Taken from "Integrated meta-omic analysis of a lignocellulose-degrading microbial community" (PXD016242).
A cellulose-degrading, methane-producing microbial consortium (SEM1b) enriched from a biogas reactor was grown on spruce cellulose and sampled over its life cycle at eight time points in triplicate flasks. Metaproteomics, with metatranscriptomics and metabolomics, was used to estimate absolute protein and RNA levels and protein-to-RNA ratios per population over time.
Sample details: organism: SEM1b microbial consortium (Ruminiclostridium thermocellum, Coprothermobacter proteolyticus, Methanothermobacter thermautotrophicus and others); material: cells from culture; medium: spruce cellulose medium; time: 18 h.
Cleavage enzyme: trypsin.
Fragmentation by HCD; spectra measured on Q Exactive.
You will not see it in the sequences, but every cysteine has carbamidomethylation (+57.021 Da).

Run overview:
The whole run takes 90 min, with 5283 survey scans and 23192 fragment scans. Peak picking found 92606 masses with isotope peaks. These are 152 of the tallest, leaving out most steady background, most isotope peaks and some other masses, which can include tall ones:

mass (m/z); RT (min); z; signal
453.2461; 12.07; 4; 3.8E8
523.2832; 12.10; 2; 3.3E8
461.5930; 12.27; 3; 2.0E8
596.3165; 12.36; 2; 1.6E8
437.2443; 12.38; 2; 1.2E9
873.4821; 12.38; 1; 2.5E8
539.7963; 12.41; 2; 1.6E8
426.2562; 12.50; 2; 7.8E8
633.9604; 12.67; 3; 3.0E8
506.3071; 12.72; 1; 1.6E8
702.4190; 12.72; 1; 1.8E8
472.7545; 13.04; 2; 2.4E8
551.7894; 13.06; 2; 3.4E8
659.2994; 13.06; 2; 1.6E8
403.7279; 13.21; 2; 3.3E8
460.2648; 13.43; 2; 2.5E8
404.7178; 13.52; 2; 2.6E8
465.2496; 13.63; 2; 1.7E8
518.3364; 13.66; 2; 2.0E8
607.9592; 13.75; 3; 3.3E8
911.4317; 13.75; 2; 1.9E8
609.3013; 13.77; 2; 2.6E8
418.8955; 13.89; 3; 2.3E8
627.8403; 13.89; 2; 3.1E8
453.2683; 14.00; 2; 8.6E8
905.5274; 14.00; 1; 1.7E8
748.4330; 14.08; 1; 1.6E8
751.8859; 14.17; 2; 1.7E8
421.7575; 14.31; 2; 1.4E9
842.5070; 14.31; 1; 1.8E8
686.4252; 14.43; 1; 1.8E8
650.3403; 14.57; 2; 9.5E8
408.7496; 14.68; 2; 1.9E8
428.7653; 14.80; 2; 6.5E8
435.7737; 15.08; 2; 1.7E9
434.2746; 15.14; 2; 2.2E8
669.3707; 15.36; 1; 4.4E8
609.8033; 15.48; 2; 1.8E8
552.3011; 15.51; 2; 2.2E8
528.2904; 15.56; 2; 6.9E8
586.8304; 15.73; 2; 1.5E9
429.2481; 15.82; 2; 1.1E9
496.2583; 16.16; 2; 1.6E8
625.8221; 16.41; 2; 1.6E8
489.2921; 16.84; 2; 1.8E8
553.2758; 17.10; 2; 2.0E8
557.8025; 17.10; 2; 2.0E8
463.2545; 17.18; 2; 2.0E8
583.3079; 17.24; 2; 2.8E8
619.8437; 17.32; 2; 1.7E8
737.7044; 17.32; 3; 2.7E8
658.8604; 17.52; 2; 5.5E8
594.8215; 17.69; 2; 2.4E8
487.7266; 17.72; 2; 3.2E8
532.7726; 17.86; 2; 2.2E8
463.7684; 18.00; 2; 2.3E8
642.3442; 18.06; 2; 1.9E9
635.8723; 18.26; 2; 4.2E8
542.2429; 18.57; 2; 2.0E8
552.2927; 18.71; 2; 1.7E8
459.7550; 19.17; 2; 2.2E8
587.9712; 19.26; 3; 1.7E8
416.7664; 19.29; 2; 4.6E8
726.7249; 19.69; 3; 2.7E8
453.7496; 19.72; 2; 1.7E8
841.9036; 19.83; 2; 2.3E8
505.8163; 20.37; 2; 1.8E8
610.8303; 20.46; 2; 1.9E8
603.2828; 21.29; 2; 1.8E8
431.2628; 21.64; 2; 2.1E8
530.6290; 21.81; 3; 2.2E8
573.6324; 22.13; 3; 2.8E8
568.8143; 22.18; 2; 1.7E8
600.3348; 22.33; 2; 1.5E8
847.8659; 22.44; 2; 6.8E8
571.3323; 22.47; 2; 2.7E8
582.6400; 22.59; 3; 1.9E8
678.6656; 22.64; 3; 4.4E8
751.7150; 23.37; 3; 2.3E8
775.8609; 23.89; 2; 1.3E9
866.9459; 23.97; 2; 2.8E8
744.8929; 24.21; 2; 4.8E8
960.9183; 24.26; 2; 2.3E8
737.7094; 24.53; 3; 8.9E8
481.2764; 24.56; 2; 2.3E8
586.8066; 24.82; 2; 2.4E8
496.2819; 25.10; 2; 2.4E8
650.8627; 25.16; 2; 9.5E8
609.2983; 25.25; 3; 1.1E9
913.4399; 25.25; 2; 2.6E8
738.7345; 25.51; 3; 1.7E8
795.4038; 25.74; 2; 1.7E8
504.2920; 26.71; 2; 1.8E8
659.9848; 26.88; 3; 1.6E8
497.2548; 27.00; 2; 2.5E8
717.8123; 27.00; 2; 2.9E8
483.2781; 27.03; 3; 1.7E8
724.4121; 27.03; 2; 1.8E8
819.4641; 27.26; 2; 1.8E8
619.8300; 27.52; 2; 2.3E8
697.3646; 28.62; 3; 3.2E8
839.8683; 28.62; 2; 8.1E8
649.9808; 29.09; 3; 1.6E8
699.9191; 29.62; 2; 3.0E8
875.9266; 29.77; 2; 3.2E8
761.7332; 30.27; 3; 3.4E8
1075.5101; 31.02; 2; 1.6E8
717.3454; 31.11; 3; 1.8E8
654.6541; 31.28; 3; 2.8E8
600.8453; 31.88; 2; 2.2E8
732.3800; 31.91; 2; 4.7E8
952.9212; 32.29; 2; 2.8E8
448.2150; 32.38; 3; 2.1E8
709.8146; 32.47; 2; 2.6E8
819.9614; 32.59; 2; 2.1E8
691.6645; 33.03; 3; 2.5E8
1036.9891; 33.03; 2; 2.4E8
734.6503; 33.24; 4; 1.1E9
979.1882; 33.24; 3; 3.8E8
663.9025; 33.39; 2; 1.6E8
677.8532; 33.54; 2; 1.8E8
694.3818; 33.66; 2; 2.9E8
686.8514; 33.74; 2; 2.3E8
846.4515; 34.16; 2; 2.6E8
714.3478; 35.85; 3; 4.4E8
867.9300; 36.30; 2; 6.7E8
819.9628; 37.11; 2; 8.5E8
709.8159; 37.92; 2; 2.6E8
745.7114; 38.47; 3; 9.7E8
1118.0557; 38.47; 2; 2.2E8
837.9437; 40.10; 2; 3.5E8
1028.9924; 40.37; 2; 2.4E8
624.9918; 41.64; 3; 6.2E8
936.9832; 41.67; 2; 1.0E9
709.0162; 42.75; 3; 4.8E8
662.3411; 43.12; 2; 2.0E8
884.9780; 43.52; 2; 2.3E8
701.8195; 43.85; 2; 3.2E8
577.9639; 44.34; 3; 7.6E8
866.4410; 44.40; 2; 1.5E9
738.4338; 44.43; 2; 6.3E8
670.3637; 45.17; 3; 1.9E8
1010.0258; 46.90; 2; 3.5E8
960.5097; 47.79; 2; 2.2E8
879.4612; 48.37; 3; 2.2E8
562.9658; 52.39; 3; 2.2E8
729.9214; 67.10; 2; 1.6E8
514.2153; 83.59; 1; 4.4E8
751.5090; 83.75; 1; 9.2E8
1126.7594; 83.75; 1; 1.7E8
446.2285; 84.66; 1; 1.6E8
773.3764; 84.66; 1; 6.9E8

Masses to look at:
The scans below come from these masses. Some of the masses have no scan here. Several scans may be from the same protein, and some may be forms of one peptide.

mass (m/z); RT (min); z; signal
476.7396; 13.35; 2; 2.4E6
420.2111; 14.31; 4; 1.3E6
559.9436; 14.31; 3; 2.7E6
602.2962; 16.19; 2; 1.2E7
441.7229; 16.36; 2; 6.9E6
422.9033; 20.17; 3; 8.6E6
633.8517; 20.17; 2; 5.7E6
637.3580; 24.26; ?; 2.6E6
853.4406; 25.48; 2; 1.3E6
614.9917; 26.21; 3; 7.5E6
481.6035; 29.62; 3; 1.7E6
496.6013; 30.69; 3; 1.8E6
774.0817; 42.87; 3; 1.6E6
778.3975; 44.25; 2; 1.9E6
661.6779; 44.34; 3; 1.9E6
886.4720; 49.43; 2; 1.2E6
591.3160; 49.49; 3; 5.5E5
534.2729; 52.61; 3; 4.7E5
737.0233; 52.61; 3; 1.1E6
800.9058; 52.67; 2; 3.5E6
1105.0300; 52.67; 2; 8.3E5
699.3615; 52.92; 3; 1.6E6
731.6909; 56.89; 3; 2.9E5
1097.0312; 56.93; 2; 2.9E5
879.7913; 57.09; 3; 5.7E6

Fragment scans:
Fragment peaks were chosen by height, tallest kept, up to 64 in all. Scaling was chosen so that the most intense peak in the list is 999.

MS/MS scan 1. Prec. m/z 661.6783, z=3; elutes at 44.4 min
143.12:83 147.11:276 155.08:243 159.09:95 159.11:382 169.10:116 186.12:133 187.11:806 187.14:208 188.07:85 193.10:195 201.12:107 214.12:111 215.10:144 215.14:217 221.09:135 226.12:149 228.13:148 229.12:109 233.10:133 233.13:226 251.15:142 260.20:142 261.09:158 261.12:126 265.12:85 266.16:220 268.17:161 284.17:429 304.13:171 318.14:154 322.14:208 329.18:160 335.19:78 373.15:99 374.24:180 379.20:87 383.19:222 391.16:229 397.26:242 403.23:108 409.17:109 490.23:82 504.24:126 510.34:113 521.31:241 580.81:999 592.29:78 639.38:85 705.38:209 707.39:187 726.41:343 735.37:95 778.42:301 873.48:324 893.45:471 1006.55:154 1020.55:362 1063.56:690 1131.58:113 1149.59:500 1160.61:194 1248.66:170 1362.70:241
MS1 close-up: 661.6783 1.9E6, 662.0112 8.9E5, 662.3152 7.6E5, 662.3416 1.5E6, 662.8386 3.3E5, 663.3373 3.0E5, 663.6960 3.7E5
Rank 1: VSGYTLNVEFFSEILHK
Confidence: very high
Runners-up: nothing close
Identified fragments: {"147.11": "y1", "159.11": "a2", "169.10": "b2-H2O", "187.11": "b2", "226.12": "b3-H2O", "266.16": "y2-H2O", "284.17": "y2", "304.13": "internal-GYT-H2O", "322.14": "internal-GYT", "329.18": "internal-TLN", "397.26": "y3", "409.17": "internal-SGYT", "490.23": "b5-H2O", "510.34": "y4", "639.38": "y5", "726.41": "y6", "735.37": "b7", "873.48": "y7", "1020.55": "y8", "1131.58": "y9-H2O", "1149.59": "y9", "1248.66": "y10", "1362.70": "y11"}
Further peaks fit a co-eluting peptide: YPGLDAWFNLK (2+, m/z 662.34): y2 260.20, b2 261.12, b3 318.14, y3 374.24, y4 521.31, y5 707.39, y6 778.42, y7 893.45, y9 1063.56, y10 1160.61

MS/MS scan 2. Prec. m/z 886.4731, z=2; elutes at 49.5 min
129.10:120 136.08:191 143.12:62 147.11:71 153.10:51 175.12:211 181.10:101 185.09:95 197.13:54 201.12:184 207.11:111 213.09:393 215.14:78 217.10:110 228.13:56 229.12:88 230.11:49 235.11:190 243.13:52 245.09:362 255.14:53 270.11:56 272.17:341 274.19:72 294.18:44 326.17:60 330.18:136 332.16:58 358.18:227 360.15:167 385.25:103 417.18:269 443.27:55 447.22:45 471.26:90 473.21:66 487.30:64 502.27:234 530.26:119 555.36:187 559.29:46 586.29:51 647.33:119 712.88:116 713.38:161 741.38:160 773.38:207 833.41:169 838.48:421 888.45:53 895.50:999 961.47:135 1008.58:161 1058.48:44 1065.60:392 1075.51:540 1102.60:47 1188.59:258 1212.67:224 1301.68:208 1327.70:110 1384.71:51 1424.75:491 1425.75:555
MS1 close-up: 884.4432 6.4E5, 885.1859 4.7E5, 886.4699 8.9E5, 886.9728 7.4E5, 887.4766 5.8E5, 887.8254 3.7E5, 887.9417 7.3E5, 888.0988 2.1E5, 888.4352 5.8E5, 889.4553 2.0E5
Rank 1: FSIPDFGIGPGEGIIPR
Confidence: very high
Runners-up: nothing close
Identified fragments: {"175.12": "y1", "185.09": "internal-PD-CO", "201.12": "internal-SI", "207.11": "a2", "213.09": "internal-PD", "217.10": "b2-H2O", "228.13": "internal-GIG", "235.11": "b2", "255.14": "y2-NH3", "272.17": "y2", "326.17": "internal-IPD", "330.18": "b3-H2O", "360.15": "internal-PDF", "385.25": "y3", "417.18": "internal-PDFG", "530.26": "internal-PDFGI", "555.36": "y5", "712.88": "y14 2+", "713.38": "y14 2+ iso1", "838.48": "y8", "895.50": "y9", "1008.58": "y10", "1065.60": "y11", "1212.67": "y12", "1327.70": "y13", "1424.75": "y14", "1425.75": "y14 iso1"}

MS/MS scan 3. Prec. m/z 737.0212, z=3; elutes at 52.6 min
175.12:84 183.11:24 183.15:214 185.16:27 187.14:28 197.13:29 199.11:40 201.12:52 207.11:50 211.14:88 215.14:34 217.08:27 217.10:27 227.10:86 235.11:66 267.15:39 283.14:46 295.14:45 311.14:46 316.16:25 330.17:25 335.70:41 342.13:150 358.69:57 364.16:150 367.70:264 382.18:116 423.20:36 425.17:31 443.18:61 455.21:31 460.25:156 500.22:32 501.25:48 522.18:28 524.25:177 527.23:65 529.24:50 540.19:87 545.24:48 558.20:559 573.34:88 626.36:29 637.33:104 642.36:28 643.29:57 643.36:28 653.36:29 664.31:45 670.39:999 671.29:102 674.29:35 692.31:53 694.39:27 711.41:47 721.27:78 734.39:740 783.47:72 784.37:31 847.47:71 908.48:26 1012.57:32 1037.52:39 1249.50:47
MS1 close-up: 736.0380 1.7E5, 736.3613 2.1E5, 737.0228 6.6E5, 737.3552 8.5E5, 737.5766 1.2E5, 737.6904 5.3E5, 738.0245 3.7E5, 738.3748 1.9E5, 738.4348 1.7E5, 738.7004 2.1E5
Rank 1: FSFFYPEDTDIIPLTTM[+15.9949]R
Confidence: very high
Runners-up: nothing close
Identified fragments: {"175.12": "y1", "207.11": "a2", "217.10": "b2-H2O", "235.11": "b2", "330.17": "internal-TDI", "335.70": "y6-CH4SO 2+", "342.13": "internal-PED", "358.69": "y6-H2O 2+", "364.16": "b3-H2O", "367.70": "y6 2+", "382.18": "b3", "423.20": "y3", "443.18": "internal-PEDT", "460.25": "y4-CH4SO", "501.25": "a4", "524.25": "y4", "529.24": "b4", "545.24": "internal-SFFY", "558.20": "internal-PEDTD", "573.34": "y5-CH4SO", "637.33": "y5", "664.31": "a5", "670.39": "y6-CH4SO", "671.29": "internal-PEDTDI", "674.29": "b5-H2O", "692.31": "b5", "734.39": "y6", "783.47": "y7-CH4SO", "847.47": "y7", "1249.50": "b10"}

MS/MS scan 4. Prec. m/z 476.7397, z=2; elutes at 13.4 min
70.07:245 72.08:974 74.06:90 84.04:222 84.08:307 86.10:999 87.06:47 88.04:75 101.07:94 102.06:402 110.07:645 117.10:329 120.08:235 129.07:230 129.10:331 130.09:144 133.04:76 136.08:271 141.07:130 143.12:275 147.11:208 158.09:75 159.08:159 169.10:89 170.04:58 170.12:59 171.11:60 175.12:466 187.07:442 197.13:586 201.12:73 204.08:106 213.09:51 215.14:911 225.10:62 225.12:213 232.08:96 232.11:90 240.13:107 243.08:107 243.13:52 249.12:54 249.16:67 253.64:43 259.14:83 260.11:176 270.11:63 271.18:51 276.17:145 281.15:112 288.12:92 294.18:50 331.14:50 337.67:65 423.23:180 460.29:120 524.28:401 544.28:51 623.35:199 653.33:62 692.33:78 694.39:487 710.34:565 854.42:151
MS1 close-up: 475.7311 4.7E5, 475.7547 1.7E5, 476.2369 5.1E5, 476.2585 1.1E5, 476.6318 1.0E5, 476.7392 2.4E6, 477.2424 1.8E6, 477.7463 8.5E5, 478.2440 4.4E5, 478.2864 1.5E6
Rank 1: EIGETFTR
Confidence: very high
Runners-up: nothing close
Identified fragments: {"74.06": "immonium T", "84.04": "immonium E-H2O", "86.10": "immonium L/I", "102.06": "a1", "120.08": "immonium F", "158.09": "y1-NH3", "175.12": "y1", "215.14": "a2", "225.12": "b2-H2O", "243.13": "b2", "253.64": "y4-H2O 2+", "259.14": "y2-NH3", "270.11": "internal-GET-H2O", "276.17": "y2", "288.12": "internal-GET", "423.23": "y3", "524.28": "y4", "653.33": "y5", "692.33": "y6-H2O", "710.34": "y6"}

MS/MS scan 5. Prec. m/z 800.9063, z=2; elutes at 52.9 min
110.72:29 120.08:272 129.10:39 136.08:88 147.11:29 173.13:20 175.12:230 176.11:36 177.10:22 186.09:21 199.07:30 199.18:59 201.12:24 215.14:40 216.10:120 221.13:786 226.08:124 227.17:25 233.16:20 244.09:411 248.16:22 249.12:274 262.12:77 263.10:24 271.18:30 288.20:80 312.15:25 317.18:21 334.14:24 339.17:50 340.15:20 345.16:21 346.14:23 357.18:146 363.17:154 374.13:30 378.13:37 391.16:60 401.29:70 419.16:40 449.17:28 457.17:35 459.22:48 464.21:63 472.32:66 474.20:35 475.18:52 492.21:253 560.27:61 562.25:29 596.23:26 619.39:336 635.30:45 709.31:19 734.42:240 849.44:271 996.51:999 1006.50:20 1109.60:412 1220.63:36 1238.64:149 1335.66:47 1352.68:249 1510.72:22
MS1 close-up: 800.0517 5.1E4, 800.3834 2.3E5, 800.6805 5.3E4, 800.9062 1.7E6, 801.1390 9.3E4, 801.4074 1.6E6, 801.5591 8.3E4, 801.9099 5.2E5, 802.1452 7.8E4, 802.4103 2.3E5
Rank 1: TFNEIFDDFALIR
Confidence: very high
Runners-up: nothing close
Identified fragments: {"120.08": "immonium F", "175.12": "y1", "199.18": "internal-LI-CO", "216.10": "internal-NE-CO", "221.13": "a2", "226.08": "internal-NE-H2O", "227.17": "internal-LI", "244.09": "internal-NE", "249.12": "b2", "262.12": "internal-FN", "263.10": "internal-FD", "271.18": "y2-NH3", "288.20": "y2", "334.14": "internal-DFA", "339.17": "internal-NEI-H2O", "345.16": "b3-H2O", "346.14": "b3-NH3", "357.18": "internal-NEI", "363.17": "b3", "378.13": "internal-FDD", "391.16": "internal-FNE", "401.29": "y3", "449.17": "internal-DDFA", "464.21": "a4", "472.32": "y4", "474.20": "b4-H2O", "475.18": "b4-NH3", "492.21": "b4", "619.39": "y5", "734.42": "y6", "849.44": "y7", "996.51": "y8", "1109.60": "y9", "1220.63": "y10-H2O", "1238.64": "y10", "1335.66": "y11-NH3", "1352.68": "y11"}

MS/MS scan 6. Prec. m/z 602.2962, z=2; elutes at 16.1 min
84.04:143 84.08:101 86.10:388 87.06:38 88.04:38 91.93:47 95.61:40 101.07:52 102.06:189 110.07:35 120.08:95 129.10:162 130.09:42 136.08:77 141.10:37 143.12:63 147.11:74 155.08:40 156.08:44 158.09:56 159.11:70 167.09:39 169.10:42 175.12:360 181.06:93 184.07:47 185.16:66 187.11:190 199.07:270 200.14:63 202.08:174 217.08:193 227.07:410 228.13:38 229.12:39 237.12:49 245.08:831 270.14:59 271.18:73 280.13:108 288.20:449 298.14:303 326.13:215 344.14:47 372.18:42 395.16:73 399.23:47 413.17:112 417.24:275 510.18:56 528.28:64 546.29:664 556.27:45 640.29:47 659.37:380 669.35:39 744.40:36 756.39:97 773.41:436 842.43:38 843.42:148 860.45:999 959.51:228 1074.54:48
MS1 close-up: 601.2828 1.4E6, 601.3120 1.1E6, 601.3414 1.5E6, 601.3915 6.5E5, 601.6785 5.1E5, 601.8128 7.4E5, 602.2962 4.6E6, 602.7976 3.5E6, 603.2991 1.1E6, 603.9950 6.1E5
Rank 1: EDVSNIEELR
Confidence: very high
Runners-up: nothing close
Identified fragments: {"84.04": "immonium E-H2O", "86.10": "immonium L/I", "87.06": "immonium N", "88.04": "immonium D", "102.06": "a1", "158.09": "y1-NH3", "159.11": "internal-VS-CO", "169.10": "internal-VS-H2O", "175.12": "y1", "184.07": "internal-SN-H2O", "187.11": "internal-VS", "200.14": "internal-NI-CO", "202.08": "internal-SN", "217.08": "a2", "227.07": "b2-H2O", "228.13": "internal-NI", "245.08": "b2", "271.18": "y2-NH3", "288.20": "y2", "326.13": "b3-H2O", "344.14": "b3", "372.18": "internal-IEE", "399.23": "y3-H2O", "413.17": "b4-H2O", "417.24": "y3", "528.28": "y4-H2O", "546.29": "y4", "640.29": "b6-H2O", "659.37": "y5", "756.39": "y6-NH3", "773.41": "y6", "842.43": "y7-H2O", "843.42": "y7-NH3", "860.45": "y7", "959.51": "y8", "1074.54": "y9"}

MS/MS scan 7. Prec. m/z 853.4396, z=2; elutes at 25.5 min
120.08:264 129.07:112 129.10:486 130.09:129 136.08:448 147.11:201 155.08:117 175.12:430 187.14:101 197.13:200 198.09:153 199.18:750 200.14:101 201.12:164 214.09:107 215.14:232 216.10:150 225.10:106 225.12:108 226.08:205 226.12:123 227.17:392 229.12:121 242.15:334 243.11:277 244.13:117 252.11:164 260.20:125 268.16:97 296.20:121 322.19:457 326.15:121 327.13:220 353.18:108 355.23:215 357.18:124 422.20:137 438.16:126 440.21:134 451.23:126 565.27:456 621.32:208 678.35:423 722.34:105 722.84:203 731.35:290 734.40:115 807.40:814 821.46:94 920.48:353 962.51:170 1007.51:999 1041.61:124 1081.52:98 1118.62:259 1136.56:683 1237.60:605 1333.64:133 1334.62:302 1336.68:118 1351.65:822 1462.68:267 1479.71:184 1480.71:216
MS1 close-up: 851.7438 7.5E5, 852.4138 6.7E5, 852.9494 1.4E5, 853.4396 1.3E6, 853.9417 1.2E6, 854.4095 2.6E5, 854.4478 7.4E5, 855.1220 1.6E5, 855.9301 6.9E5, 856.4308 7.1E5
Rank 1: LLQNTESIEINEFR
Confidence: very high
Runners-up: nothing close
Identified fragments: {"120.08": "immonium F", "175.12": "y1", "198.09": "internal-NT-H2O", "199.18": "a2", "201.12": "internal-SI", "216.10": "internal-NT", "227.17": "b2", "242.15": "internal-LQ", "243.11": "internal-QN", "322.19": "y2", "355.23": "b3", "357.18": "internal-EIN", "451.23": "y3", "565.27": "y4", "678.35": "y5", "731.35": "y12-H2O 2+", "807.40": "y6", "920.48": "y7", "1007.51": "y8", "1136.56": "y9", "1237.60": "y10", "1333.64": "y11-H2O", "1334.62": "y11-NH3", "1351.65": "y11", "1462.68": "y12-NH3", "1479.71": "y12", "1480.71": "y12 iso1"}
Further peaks fit a co-eluting peptide: ELQSMGVDIISTGGTAK (2+, m/z 853.93): y1 147.11, y7 621.32, y8 734.40, y10 962.51, y14 1336.68

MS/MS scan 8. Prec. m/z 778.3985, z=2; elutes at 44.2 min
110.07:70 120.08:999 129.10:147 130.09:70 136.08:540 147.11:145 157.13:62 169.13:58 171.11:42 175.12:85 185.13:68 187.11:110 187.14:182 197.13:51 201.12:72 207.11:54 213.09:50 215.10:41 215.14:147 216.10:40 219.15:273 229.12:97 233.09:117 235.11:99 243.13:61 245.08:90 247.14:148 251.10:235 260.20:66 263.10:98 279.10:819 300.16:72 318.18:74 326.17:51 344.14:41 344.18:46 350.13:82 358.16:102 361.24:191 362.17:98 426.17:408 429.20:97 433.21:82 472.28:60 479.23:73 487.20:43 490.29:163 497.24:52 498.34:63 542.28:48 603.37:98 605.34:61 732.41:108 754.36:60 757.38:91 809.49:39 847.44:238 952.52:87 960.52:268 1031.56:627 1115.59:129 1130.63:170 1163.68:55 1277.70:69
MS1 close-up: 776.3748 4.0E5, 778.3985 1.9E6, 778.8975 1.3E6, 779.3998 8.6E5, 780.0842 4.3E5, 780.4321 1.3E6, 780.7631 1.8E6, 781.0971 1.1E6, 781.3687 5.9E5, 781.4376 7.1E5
Rank 1: YDFVALDEIETLK
Confidence: very high
Runners-up: nothing close
Identified fragments: {"120.08": "immonium F", "129.10": "y1-H2O", "130.09": "y1-NH3", "136.08": "immonium Y", "147.11": "y1", "157.13": "internal-AL-CO", "171.11": "internal-VA", "185.13": "internal-AL", "187.14": "internal-TL-CO", "197.13": "internal-TL-H2O", "201.12": "internal-LD-CO", "215.14": "internal-TL", "219.15": "internal-FV-CO", "229.12": "internal-LD", "235.11": "internal-DF-CO", "243.13": "internal-EI", "245.08": "internal-DE", "247.14": "internal-FV", "251.10": "a2", "260.20": "y2", "263.10": "internal-DF", "279.10": "b2", "300.16": "internal-ALD", "318.18": "internal-FVA", "326.17": "internal-IET-H2O", "344.18": "internal-IET", "358.16": "internal-LDE", "361.24": "y3", "362.17": "internal-DFV", "426.17": "b3", "429.20": "internal-ALDE", "433.21": "internal-DFVA", "472.28": "y4-H2O", "487.20": "internal-DEIE", "490.29": "y4", "603.37": "y5", "732.41": "y6", "847.44": "y7", "960.52": "y8", "1031.56": "y9", "1130.63": "y10", "1277.70": "y11"}

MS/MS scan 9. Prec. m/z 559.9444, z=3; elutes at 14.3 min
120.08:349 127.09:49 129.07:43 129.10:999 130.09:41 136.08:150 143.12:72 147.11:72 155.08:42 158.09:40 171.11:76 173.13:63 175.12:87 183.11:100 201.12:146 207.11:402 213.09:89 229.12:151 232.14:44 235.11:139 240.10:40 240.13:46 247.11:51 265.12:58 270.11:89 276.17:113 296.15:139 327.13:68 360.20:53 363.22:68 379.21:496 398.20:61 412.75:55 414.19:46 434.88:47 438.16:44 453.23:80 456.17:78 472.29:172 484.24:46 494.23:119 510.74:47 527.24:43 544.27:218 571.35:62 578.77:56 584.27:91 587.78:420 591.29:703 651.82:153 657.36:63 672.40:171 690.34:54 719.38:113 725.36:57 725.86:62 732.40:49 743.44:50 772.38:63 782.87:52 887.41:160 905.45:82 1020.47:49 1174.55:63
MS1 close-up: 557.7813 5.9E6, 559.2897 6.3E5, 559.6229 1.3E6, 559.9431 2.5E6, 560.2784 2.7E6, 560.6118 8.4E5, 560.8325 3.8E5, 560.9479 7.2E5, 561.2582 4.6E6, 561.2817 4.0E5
Rank 1: LDFKGPDGEKPDFGR
Confidence: very high
Runners-up: nothing close
Identified fragments: {"120.08": "immonium F", "127.09": "internal-GP-CO", "155.08": "internal-GP", "158.09": "y1-NH3", "175.12": "y1", "201.12": "a2", "213.09": "internal-PD", "229.12": "b2", "232.14": "y2", "270.11": "internal-GPD", "276.17": "internal-FK", "296.15": "y5 2+", "327.13": "internal-GPDG", "360.20": "y6 2+", "379.21": "y3", "398.20": "internal-KGPD", "434.88": "y12 3+", "453.23": "y8 2+", "494.23": "y4", "510.74": "y9 2+", "544.27": "b10 2+", "578.77": "y11-H2O 2+", "587.78": "y11 2+", "591.29": "y5", "651.82": "y12 2+", "719.38": "y6", "725.36": "y13 2+", "725.86": "y13 2+ iso1", "782.87": "y14 2+", "905.45": "y8", "1020.47": "y9", "1174.55": "y11"}

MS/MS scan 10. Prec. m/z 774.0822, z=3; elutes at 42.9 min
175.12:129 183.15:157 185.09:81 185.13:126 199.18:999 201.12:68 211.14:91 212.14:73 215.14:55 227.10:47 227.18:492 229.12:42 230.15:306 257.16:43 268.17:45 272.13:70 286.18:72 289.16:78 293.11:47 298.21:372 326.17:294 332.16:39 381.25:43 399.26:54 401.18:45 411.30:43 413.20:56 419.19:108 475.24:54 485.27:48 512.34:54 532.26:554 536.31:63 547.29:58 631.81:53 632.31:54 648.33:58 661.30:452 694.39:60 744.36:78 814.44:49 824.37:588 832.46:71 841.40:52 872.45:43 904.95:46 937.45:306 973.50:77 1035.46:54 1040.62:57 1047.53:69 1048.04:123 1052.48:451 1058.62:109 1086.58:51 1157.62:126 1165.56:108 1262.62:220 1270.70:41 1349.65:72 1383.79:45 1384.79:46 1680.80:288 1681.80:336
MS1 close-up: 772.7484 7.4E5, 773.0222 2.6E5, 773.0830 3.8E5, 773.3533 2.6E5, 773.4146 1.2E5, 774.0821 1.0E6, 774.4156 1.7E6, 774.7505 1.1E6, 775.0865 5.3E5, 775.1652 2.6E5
Rank 1: LIALTKPSFSPLDLYEGWNR
Confidence: moderate
Runners-up: nothing close
Identified fragments: {"175.12": "y1", "183.15": "internal-PL-CO", "185.09": "internal-PS", "185.13": "internal-IA", "199.18": "a2", "201.12": "internal-LD-CO", "211.14": "internal-PL", "212.14": "internal-TK-H2O", "215.14": "internal-LT", "227.18": "b2", "229.12": "internal-LD", "230.15": "internal-TK", "268.17": "internal-ALT-H2O", "272.13": "y2-NH3", "286.18": "internal-ALT", "289.16": "y2", "293.11": "internal-YE", "298.21": "b3", "326.17": "internal-PLD", "332.16": "internal-PSF", "399.26": "internal-IALT", "411.30": "b4", "413.20": "internal-SPLD", "419.19": "internal-PSFS", "475.24": "y3", "512.34": "b5", "532.26": "y4", "631.81": "y10 2+", "632.31": "y10 2+ iso1", "661.30": "y5", "824.37": "y6", "904.95": "y15 2+", "937.45": "y7", "1035.46": "y8-NH3", "1040.62": "b10-H2O", "1047.53": "y18 2+", "1048.04": "y18 2+ iso1", "1052.48": "y8", "1058.62": "b10", "1165.56": "y9", "1262.62": "y10", "1349.65": "y11", "1383.79": "b13", "1384.79": "b13 iso1", "1680.80": "y14", "1681.80": "y14 iso1"}

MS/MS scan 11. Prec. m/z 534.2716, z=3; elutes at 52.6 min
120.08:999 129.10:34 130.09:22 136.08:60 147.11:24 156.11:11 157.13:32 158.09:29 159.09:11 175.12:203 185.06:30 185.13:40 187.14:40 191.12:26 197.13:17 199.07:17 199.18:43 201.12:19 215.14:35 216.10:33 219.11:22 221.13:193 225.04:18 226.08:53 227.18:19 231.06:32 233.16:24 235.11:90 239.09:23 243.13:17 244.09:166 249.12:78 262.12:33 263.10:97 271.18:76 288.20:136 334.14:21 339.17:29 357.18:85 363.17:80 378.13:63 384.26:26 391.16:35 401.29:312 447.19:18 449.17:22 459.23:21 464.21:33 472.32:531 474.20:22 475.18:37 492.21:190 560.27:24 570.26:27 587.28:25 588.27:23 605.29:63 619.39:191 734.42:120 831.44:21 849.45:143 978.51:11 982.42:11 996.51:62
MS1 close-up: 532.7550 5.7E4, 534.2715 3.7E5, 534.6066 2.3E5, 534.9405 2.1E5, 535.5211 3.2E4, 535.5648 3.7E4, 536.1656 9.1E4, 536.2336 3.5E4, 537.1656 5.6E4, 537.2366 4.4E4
Same neutral mass as scan 5, in a different charge state and at about the same time. The peaks in common include scan 5's y1, y2, y3, y4, y5, y6, y7 and y8.
Rank 1: TFNEIFDDFALIR
Confidence: very high
Runners-up: nothing close
Identified fragments: {"120.08": "immonium F", "157.13": "internal-AL-CO", "158.09": "y1-NH3", "175.12": "y1", "185.13": "internal-AL", "191.12": "internal-FA-CO", "199.18": "internal-LI-CO", "215.14": "internal-EI-CO", "216.10": "internal-NE-CO", "219.11": "internal-FA", "221.13": "a2", "226.08": "internal-NE-H2O", "227.18": "internal-LI", "231.06": "internal-DD", "235.11": "internal-FD-CO", "243.13": "internal-EI", "244.09": "internal-NE", "249.12": "b2", "262.12": "internal-FN", "263.10": "internal-FD", "271.18": "y2-NH3", "288.20": "y2", "334.14": "internal-DFA", "339.17": "internal-NEI-H2O", "357.18": "internal-NEI", "363.17": "b3", "378.13": "internal-FDD", "384.26": "y3-NH3", "391.16": "internal-FNE", "401.29": "y3", "449.17": "internal-DDFA", "464.21": "a4", "472.32": "y4", "474.20": "b4-H2O", "475.18": "b4-NH3", "492.21": "b4", "587.28": "b5-H2O", "588.27": "b5-NH3", "605.29": "b5", "619.39": "y5", "734.42": "y6", "831.44": "y7-H2O", "849.45": "y7", "978.51": "y8-H2O", "982.42": "b8", "996.51": "y8"}

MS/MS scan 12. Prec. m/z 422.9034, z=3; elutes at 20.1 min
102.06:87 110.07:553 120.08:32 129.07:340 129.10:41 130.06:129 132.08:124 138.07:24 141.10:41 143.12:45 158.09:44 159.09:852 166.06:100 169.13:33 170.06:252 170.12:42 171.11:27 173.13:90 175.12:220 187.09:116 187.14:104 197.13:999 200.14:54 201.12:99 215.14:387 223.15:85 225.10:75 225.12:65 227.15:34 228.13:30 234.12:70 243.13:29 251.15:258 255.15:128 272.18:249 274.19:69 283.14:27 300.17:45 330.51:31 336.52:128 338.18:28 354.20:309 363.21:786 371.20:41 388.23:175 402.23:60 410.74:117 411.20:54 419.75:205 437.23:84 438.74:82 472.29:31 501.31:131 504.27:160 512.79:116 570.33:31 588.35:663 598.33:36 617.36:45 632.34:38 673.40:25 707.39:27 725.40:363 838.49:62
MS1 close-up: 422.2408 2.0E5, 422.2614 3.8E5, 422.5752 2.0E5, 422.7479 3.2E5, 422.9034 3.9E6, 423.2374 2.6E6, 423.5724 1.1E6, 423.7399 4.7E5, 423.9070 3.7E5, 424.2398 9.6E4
Rank 1: EIWLHSLNVR
Confidence: very high
Runners-up: nothing close
Identified fragments: {"102.06": "a1", "110.07": "immonium H", "158.09": "y1-NH3", "159.09": "immonium W", "173.13": "internal-SL-CO", "175.12": "y1", "201.12": "internal-SL", "215.14": "a2", "223.15": "internal-LH-CO", "225.10": "internal-HS", "225.12": "b2-H2O", "228.13": "internal-LN", "243.13": "b2", "251.15": "internal-LH", "272.18": "internal-IW-CO", "274.19": "y2", "300.17": "internal-IW", "338.18": "internal-LHS", "354.20": "y6-H2O 2+", "363.21": "y6 2+", "371.20": "y3-NH3", "388.23": "y3", "410.74": "y7-H2O 2+", "411.20": "b3-H2O", "419.75": "y7 2+", "437.23": "internal-WLH", "501.31": "y4", "504.27": "y8-NH3 2+", "512.79": "y8 2+", "570.33": "y5-H2O", "588.35": "y5", "707.39": "y6-H2O", "725.40": "y6", "838.49": "y7"}

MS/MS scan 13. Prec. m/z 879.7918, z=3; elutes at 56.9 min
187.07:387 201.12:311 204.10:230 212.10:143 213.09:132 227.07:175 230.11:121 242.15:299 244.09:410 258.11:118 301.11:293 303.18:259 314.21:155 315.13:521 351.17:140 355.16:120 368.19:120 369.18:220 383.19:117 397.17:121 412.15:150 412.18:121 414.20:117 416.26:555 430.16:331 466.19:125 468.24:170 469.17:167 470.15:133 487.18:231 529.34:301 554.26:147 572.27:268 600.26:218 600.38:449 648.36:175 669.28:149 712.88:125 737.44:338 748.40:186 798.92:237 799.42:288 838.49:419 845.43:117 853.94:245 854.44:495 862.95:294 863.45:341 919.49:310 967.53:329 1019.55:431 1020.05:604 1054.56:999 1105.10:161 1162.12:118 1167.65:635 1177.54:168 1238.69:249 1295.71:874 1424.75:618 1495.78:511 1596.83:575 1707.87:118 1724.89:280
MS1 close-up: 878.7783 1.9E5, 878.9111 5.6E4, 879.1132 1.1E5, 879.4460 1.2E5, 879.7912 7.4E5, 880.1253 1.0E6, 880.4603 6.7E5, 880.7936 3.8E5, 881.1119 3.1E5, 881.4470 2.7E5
Rank 1: unknown

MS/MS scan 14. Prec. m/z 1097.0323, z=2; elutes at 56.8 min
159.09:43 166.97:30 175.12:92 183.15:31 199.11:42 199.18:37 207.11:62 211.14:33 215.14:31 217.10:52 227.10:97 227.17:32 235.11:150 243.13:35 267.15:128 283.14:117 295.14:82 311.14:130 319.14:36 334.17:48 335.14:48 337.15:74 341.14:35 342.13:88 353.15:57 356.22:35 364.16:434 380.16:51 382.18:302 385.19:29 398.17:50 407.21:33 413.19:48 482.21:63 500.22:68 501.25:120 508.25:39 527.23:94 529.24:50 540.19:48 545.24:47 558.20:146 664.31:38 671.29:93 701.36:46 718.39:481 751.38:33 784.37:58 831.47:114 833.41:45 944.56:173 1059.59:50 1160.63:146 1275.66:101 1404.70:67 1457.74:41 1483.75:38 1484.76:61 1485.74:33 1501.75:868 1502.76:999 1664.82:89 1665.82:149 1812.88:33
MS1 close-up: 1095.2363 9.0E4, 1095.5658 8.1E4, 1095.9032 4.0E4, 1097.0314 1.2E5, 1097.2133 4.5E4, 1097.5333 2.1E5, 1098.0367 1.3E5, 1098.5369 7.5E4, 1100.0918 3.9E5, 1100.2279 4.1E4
Compared with scan 3, this peptide measures about 15.99 Da lighter. Shared peaks include scan 3's b2, b3, b4 and y1. Shifted by that mass: that scan's y3 to 407.21, y4 to 508.25, y6 to 718.39, y7 to 831.47.
Rank 1: FSFFYPEDTDIIPLTTMR
Confidence: very high
Runners-up: nothing close
Identified fragments: {"175.12": "y1", "183.15": "internal-IP-CO", "199.11": "internal-PE-CO", "199.18": "internal-II-CO", "207.11": "a2", "211.14": "internal-IP", "215.14": "internal-LT", "217.10": "b2-H2O", "227.10": "internal-PE", "227.17": "internal-II", "235.11": "b2", "267.15": "internal-FF-CO", "283.14": "internal-FY-CO", "295.14": "internal-FF", "311.14": "internal-FY", "342.13": "internal-PED", "364.16": "b3-H2O", "382.18": "b3", "407.21": "y3", "501.25": "a4", "508.25": "y4", "529.24": "b4", "545.24": "internal-SFFY", "558.20": "internal-PEDTD", "671.29": "internal-PEDTDI", "701.36": "y6-NH3", "718.39": "y6", "751.38": "y13 2+", "831.47": "y7", "944.56": "y8", "1059.59": "y9", "1160.63": "y10", "1275.66": "y11", "1404.70": "y12", "1483.75": "y13-H2O", "1484.76": "y13-H2O iso1", "1501.75": "y13", "1502.76": "y13 iso1", "1664.82": "y14", "1665.82": "y14 iso1"}

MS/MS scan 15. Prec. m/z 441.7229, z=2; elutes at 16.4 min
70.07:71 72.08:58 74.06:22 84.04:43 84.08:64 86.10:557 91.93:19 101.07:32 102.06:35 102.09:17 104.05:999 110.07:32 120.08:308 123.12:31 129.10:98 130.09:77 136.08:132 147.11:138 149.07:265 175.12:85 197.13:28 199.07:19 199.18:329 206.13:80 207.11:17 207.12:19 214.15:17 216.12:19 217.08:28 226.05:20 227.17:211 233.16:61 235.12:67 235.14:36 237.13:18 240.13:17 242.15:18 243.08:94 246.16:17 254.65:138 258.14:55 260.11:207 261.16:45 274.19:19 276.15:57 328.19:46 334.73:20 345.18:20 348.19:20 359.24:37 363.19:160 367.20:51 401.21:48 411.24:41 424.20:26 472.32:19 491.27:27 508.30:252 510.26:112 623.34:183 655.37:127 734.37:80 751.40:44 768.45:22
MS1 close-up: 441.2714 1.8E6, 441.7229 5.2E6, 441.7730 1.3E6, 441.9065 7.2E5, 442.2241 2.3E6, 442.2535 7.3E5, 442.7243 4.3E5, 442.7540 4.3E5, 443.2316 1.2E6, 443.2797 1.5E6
Rank 1: MQLFSEK
Confidence: very high
Runners-up: nothing close
Identified fragments: {"84.04": "immonium E-H2O", "84.08": "immonium K-NH3", "86.10": "immonium L/I", "101.07": "immonium Q", "102.06": "immonium E", "104.05": "immonium M", "120.08": "immonium F", "129.10": "y1-H2O", "130.09": "y1-NH3", "147.11": "y1", "199.07": "internal-SE-H2O", "214.15": "internal-QL-CO", "217.08": "internal-SE", "233.16": "internal-LF-CO", "242.15": "internal-QL", "243.08": "b2-NH3", "258.14": "y2-H2O", "260.11": "b2", "261.16": "internal-LF", "276.15": "y2", "345.18": "y3-H2O", "348.19": "internal-LFS", "363.19": "y3", "367.20": "y6-H2O 2+", "510.26": "y4", "623.34": "y5", "734.37": "y6-NH3", "751.40": "y6"}

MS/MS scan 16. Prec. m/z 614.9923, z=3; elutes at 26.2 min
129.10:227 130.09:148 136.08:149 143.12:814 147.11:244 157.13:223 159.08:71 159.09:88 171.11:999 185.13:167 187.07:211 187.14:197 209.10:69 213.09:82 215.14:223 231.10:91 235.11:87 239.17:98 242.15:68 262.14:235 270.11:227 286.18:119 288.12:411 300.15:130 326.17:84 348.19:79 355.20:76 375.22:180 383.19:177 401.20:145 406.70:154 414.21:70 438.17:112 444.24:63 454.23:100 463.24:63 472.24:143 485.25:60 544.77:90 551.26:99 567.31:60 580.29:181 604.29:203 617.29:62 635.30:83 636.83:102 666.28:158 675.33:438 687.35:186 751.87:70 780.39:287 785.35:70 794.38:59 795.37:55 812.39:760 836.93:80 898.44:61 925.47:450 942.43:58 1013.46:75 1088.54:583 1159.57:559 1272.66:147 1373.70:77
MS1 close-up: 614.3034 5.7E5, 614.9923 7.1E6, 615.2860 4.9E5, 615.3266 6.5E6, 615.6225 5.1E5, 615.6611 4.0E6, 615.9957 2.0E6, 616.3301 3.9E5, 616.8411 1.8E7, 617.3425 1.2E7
Rank 1: VAGLEDELKGLIEEAEK
Confidence: low
Runners-up: nothing close
Identified fragments: {"129.10": "y1-H2O", "130.09": "y1-NH3", "143.12": "a2", "147.11": "y1", "171.11": "b2", "242.15": "internal-AGL", "300.15": "internal-GLE", "687.35": "y12 2+", "751.87": "y13 2+", "836.93": "y15 2+", "1373.70": "y12"}

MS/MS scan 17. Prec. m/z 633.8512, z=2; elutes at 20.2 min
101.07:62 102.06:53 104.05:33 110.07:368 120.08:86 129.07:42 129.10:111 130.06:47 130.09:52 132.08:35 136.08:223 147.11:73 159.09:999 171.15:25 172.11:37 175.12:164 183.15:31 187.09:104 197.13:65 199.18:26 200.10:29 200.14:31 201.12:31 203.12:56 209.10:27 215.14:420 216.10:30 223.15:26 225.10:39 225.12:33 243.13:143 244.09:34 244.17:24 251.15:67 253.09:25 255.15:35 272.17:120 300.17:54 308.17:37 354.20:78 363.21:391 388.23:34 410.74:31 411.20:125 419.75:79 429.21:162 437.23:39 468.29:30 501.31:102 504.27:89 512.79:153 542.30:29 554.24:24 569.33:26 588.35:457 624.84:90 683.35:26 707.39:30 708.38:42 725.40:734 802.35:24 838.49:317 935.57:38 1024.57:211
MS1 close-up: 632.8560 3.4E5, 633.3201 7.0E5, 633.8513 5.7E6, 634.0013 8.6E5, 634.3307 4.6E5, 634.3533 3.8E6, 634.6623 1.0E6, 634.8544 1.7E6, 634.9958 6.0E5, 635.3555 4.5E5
Same neutral mass as scan 12, at another charge and at about the same time. The peaks in common include that scan's y3, y4, y5, y6, y6 2+, y7, y7 2+ and y8 2+.
Rank 1: EIWLHSLNVR
Confidence: very high
Runners-up: nothing close
Identified fragments: {"102.06": "a1", "110.07": "immonium H", "159.09": "immonium W", "175.12": "y1", "201.12": "internal-SL", "215.14": "a2", "223.15": "internal-LH-CO", "225.10": "internal-HS", "225.12": "b2-H2O", "243.13": "b2", "251.15": "internal-LH", "272.17": "internal-IW-CO", "300.17": "internal-IW", "354.20": "y6-H2O 2+", "363.21": "y6 2+", "388.23": "y3", "410.74": "y7-H2O 2+", "411.20": "b3-H2O", "419.75": "y7 2+", "429.21": "b3", "437.23": "internal-WLH", "501.31": "y4", "504.27": "y8-NH3 2+", "512.79": "y8 2+", "542.30": "b4", "569.33": "y9 2+", "588.35": "y5", "624.84": "p-H2O 2+", "707.39": "y6-H2O", "708.38": "y6-NH3", "725.40": "y6", "838.49": "y7", "1024.57": "y8"}

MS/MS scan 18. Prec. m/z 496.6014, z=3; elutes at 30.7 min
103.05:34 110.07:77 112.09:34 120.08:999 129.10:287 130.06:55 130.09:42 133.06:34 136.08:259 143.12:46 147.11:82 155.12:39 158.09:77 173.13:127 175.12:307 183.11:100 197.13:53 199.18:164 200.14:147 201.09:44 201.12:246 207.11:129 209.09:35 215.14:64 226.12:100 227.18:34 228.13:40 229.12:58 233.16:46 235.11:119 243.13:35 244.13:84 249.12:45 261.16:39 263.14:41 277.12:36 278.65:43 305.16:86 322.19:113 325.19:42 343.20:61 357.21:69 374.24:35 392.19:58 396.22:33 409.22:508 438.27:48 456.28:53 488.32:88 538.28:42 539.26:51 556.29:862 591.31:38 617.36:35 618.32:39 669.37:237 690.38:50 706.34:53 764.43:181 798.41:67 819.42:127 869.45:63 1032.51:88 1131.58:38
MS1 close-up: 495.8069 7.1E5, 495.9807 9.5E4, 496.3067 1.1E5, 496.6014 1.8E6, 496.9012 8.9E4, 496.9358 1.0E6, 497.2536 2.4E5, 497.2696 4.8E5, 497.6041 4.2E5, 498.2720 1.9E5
Rank 1: IDKVYAEIFSFR
Confidence: very high
Runners-up: nothing close
Identified fragments: {"112.09": "immonium R-NH3", "120.08": "immonium F", "136.08": "immonium Y", "158.09": "y1-NH3", "175.12": "y1", "201.09": "internal-AE", "201.12": "a2", "207.11": "internal-YA-CO", "215.14": "internal-EI-CO", "229.12": "b2", "233.16": "internal-IF-CO", "235.11": "internal-YA", "243.13": "internal-EI", "244.13": "internal-DK", "261.16": "internal-IF", "263.14": "internal-VY", "278.65": "y4 2+", "305.16": "y2-NH3", "322.19": "y2", "343.20": "internal-DKV", "357.21": "b3", "392.19": "y3-NH3", "409.22": "y3", "438.27": "b4-H2O", "456.28": "b4", "538.28": "y4-H2O", "539.26": "y4-NH3", "556.29": "y4", "669.37": "y5", "690.38": "b6", "798.41": "y6", "819.42": "b7", "869.45": "y7", "1032.51": "y8", "1131.58": "y9"}

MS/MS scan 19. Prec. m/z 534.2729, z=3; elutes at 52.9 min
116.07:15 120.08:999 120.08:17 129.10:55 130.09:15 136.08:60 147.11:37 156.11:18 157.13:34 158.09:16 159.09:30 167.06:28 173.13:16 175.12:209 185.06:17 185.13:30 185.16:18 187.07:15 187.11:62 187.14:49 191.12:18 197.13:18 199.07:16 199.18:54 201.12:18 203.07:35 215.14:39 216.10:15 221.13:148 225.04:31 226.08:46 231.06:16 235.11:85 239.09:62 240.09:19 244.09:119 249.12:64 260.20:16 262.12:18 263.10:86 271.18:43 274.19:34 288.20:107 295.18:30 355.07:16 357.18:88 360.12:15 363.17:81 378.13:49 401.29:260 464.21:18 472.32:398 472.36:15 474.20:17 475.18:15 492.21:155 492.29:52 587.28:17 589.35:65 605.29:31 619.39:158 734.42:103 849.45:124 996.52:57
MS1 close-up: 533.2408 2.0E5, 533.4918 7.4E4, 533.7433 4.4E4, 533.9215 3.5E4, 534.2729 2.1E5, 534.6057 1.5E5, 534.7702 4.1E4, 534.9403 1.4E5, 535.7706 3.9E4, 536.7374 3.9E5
Same neutral mass as scan 5, in a different charge state and at about the same time. Shared peaks include scan 5's y1, y2, y3, y4, y5, y6, y7 and y8.
Rank 1: TFNEIFDDFALIR
Confidence: very high
Runners-up: nothing close
Identified fragments: {"120.08": "immonium F", "157.13": "internal-AL-CO", "158.09": "y1-NH3", "175.12": "y1", "185.13": "internal-AL", "203.07": "internal-DD-CO", "216.10": "internal-NE-CO", "221.13": "a2", "226.08": "internal-NE-H2O", "231.06": "internal-DD", "235.11": "internal-FD-CO", "244.09": "internal-NE", "249.12": "b2", "262.12": "internal-FN", "263.10": "internal-FD", "271.18": "y2-NH3", "288.20": "y2", "357.18": "internal-NEI", "363.17": "b3", "378.13": "internal-FDD", "401.29": "y3", "464.21": "a4", "472.32": "y4", "474.20": "b4-H2O", "475.18": "b4-NH3", "492.21": "b4", "587.28": "b5-H2O", "605.29": "b5", "619.39": "y5", "734.42": "y6", "849.45": "y7", "996.52": "y8"}

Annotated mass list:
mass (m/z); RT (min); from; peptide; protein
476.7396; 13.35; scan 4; EIGETFTR; cdhD
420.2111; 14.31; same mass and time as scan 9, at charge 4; LDFKGPDGEKPDFGR; CRISPR-associated RAMP protein Csx10 (A3DH31)
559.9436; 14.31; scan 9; LDFKGPDGEKPDFGR; CRISPR-associated RAMP protein Csx10 (A3DH31)
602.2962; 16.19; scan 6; EDVSNIEELR; CRISPR-associated RAMP protein Csx10 (A3DH31)
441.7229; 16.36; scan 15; MQLFSEK; CRISPR-associated RAMP protein Csx10 (A3DH31)
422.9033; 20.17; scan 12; EIWLHSLNVR; CRISPR-associated RAMP protein Csx10 (A3DH31)
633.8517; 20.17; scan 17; EIWLHSLNVR; CRISPR-associated RAMP protein Csx10 (A3DH31)
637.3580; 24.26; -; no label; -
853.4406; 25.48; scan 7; LLQNTESIEINEFR; cdhD
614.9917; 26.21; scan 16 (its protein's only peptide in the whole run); VAGLEDELKGLIEEAEK (only a guess); Uncharacterized protein (A0A842YKV7), if the peptide is right (rests on one peptide)
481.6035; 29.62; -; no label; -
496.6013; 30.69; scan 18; IDKVYAEIFSFR; CRISPR-associated RAMP protein Csx10 (A3DH31)
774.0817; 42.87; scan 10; LIALTKPSFSPLDLYEGWNR (uncertain); -
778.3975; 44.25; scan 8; YDFVALDEIETLK; BREX system Lon protease-like BrxL N-terminal domain-containing protein (B5Y6D7)
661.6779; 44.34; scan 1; VSGYTLNVEFFSEILHK; BREX system Lon protease-like BrxL N-terminal domain-containing protein (B5Y6D7)
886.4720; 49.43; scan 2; FSIPDFGIGPGEGIIPR; BREX system Lon protease-like BrxL N-terminal domain-containing protein (B5Y6D7)
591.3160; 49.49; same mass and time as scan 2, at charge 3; FSIPDFGIGPGEGIIPR; BREX system Lon protease-like BrxL N-terminal domain-containing protein (B5Y6D7)
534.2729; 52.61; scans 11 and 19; TFNEIFDDFALIR; CRISPR-associated RAMP protein Csx10 (A3DH31)
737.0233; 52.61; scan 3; FSFFYPEDTDIIPLTTM[+15.9949]R; CRISPR-associated RAMP protein Csx10 (A3DH31)
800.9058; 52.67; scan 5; TFNEIFDDFALIR; CRISPR-associated RAMP protein Csx10 (A3DH31)
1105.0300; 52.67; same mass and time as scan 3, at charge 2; FSFFYPEDTDIIPLTTM[+15.9949]R; CRISPR-associated RAMP protein Csx10 (A3DH31)
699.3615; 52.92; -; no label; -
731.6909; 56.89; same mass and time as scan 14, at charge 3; FSFFYPEDTDIIPLTTMR; CRISPR-associated RAMP protein Csx10 (A3DH31)
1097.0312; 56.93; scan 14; FSFFYPEDTDIIPLTTMR; CRISPR-associated RAMP protein Csx10 (A3DH31)
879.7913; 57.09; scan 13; no label; -

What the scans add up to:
- Scans 1, 2 and 8: 3 peptides of BREX system Lon protease-like BrxL N-terminal domain-containing protein (COPRO5265_1559, B5Y6D7, Coprothermobacter proteolyticus). These scans cover residues 104-120, 270-282 and 369-385 of its 482 residues.
- Scans 3, 5, 6, 9, 11, 12, 14, 15, 17, 18 and 19: 7 peptides of CRISPR-associated RAMP protein Csx10 (Cthe_2053, A3DH31, Acetivibrio thermocellus). These scans cover residues 103-120, 216-225, 267-273, 297-311, 320-329, 339-350 and 381-393 of its 415 residues.
- Scans 4 and 7: 2 peptides of Acetyl-CoA decarbonylase/synthase complex subunit delta (cdhD, O27747, Methanothermobacter thermautotrophicus). These scans cover residues 12-25 and 360-367 of its 389 residues.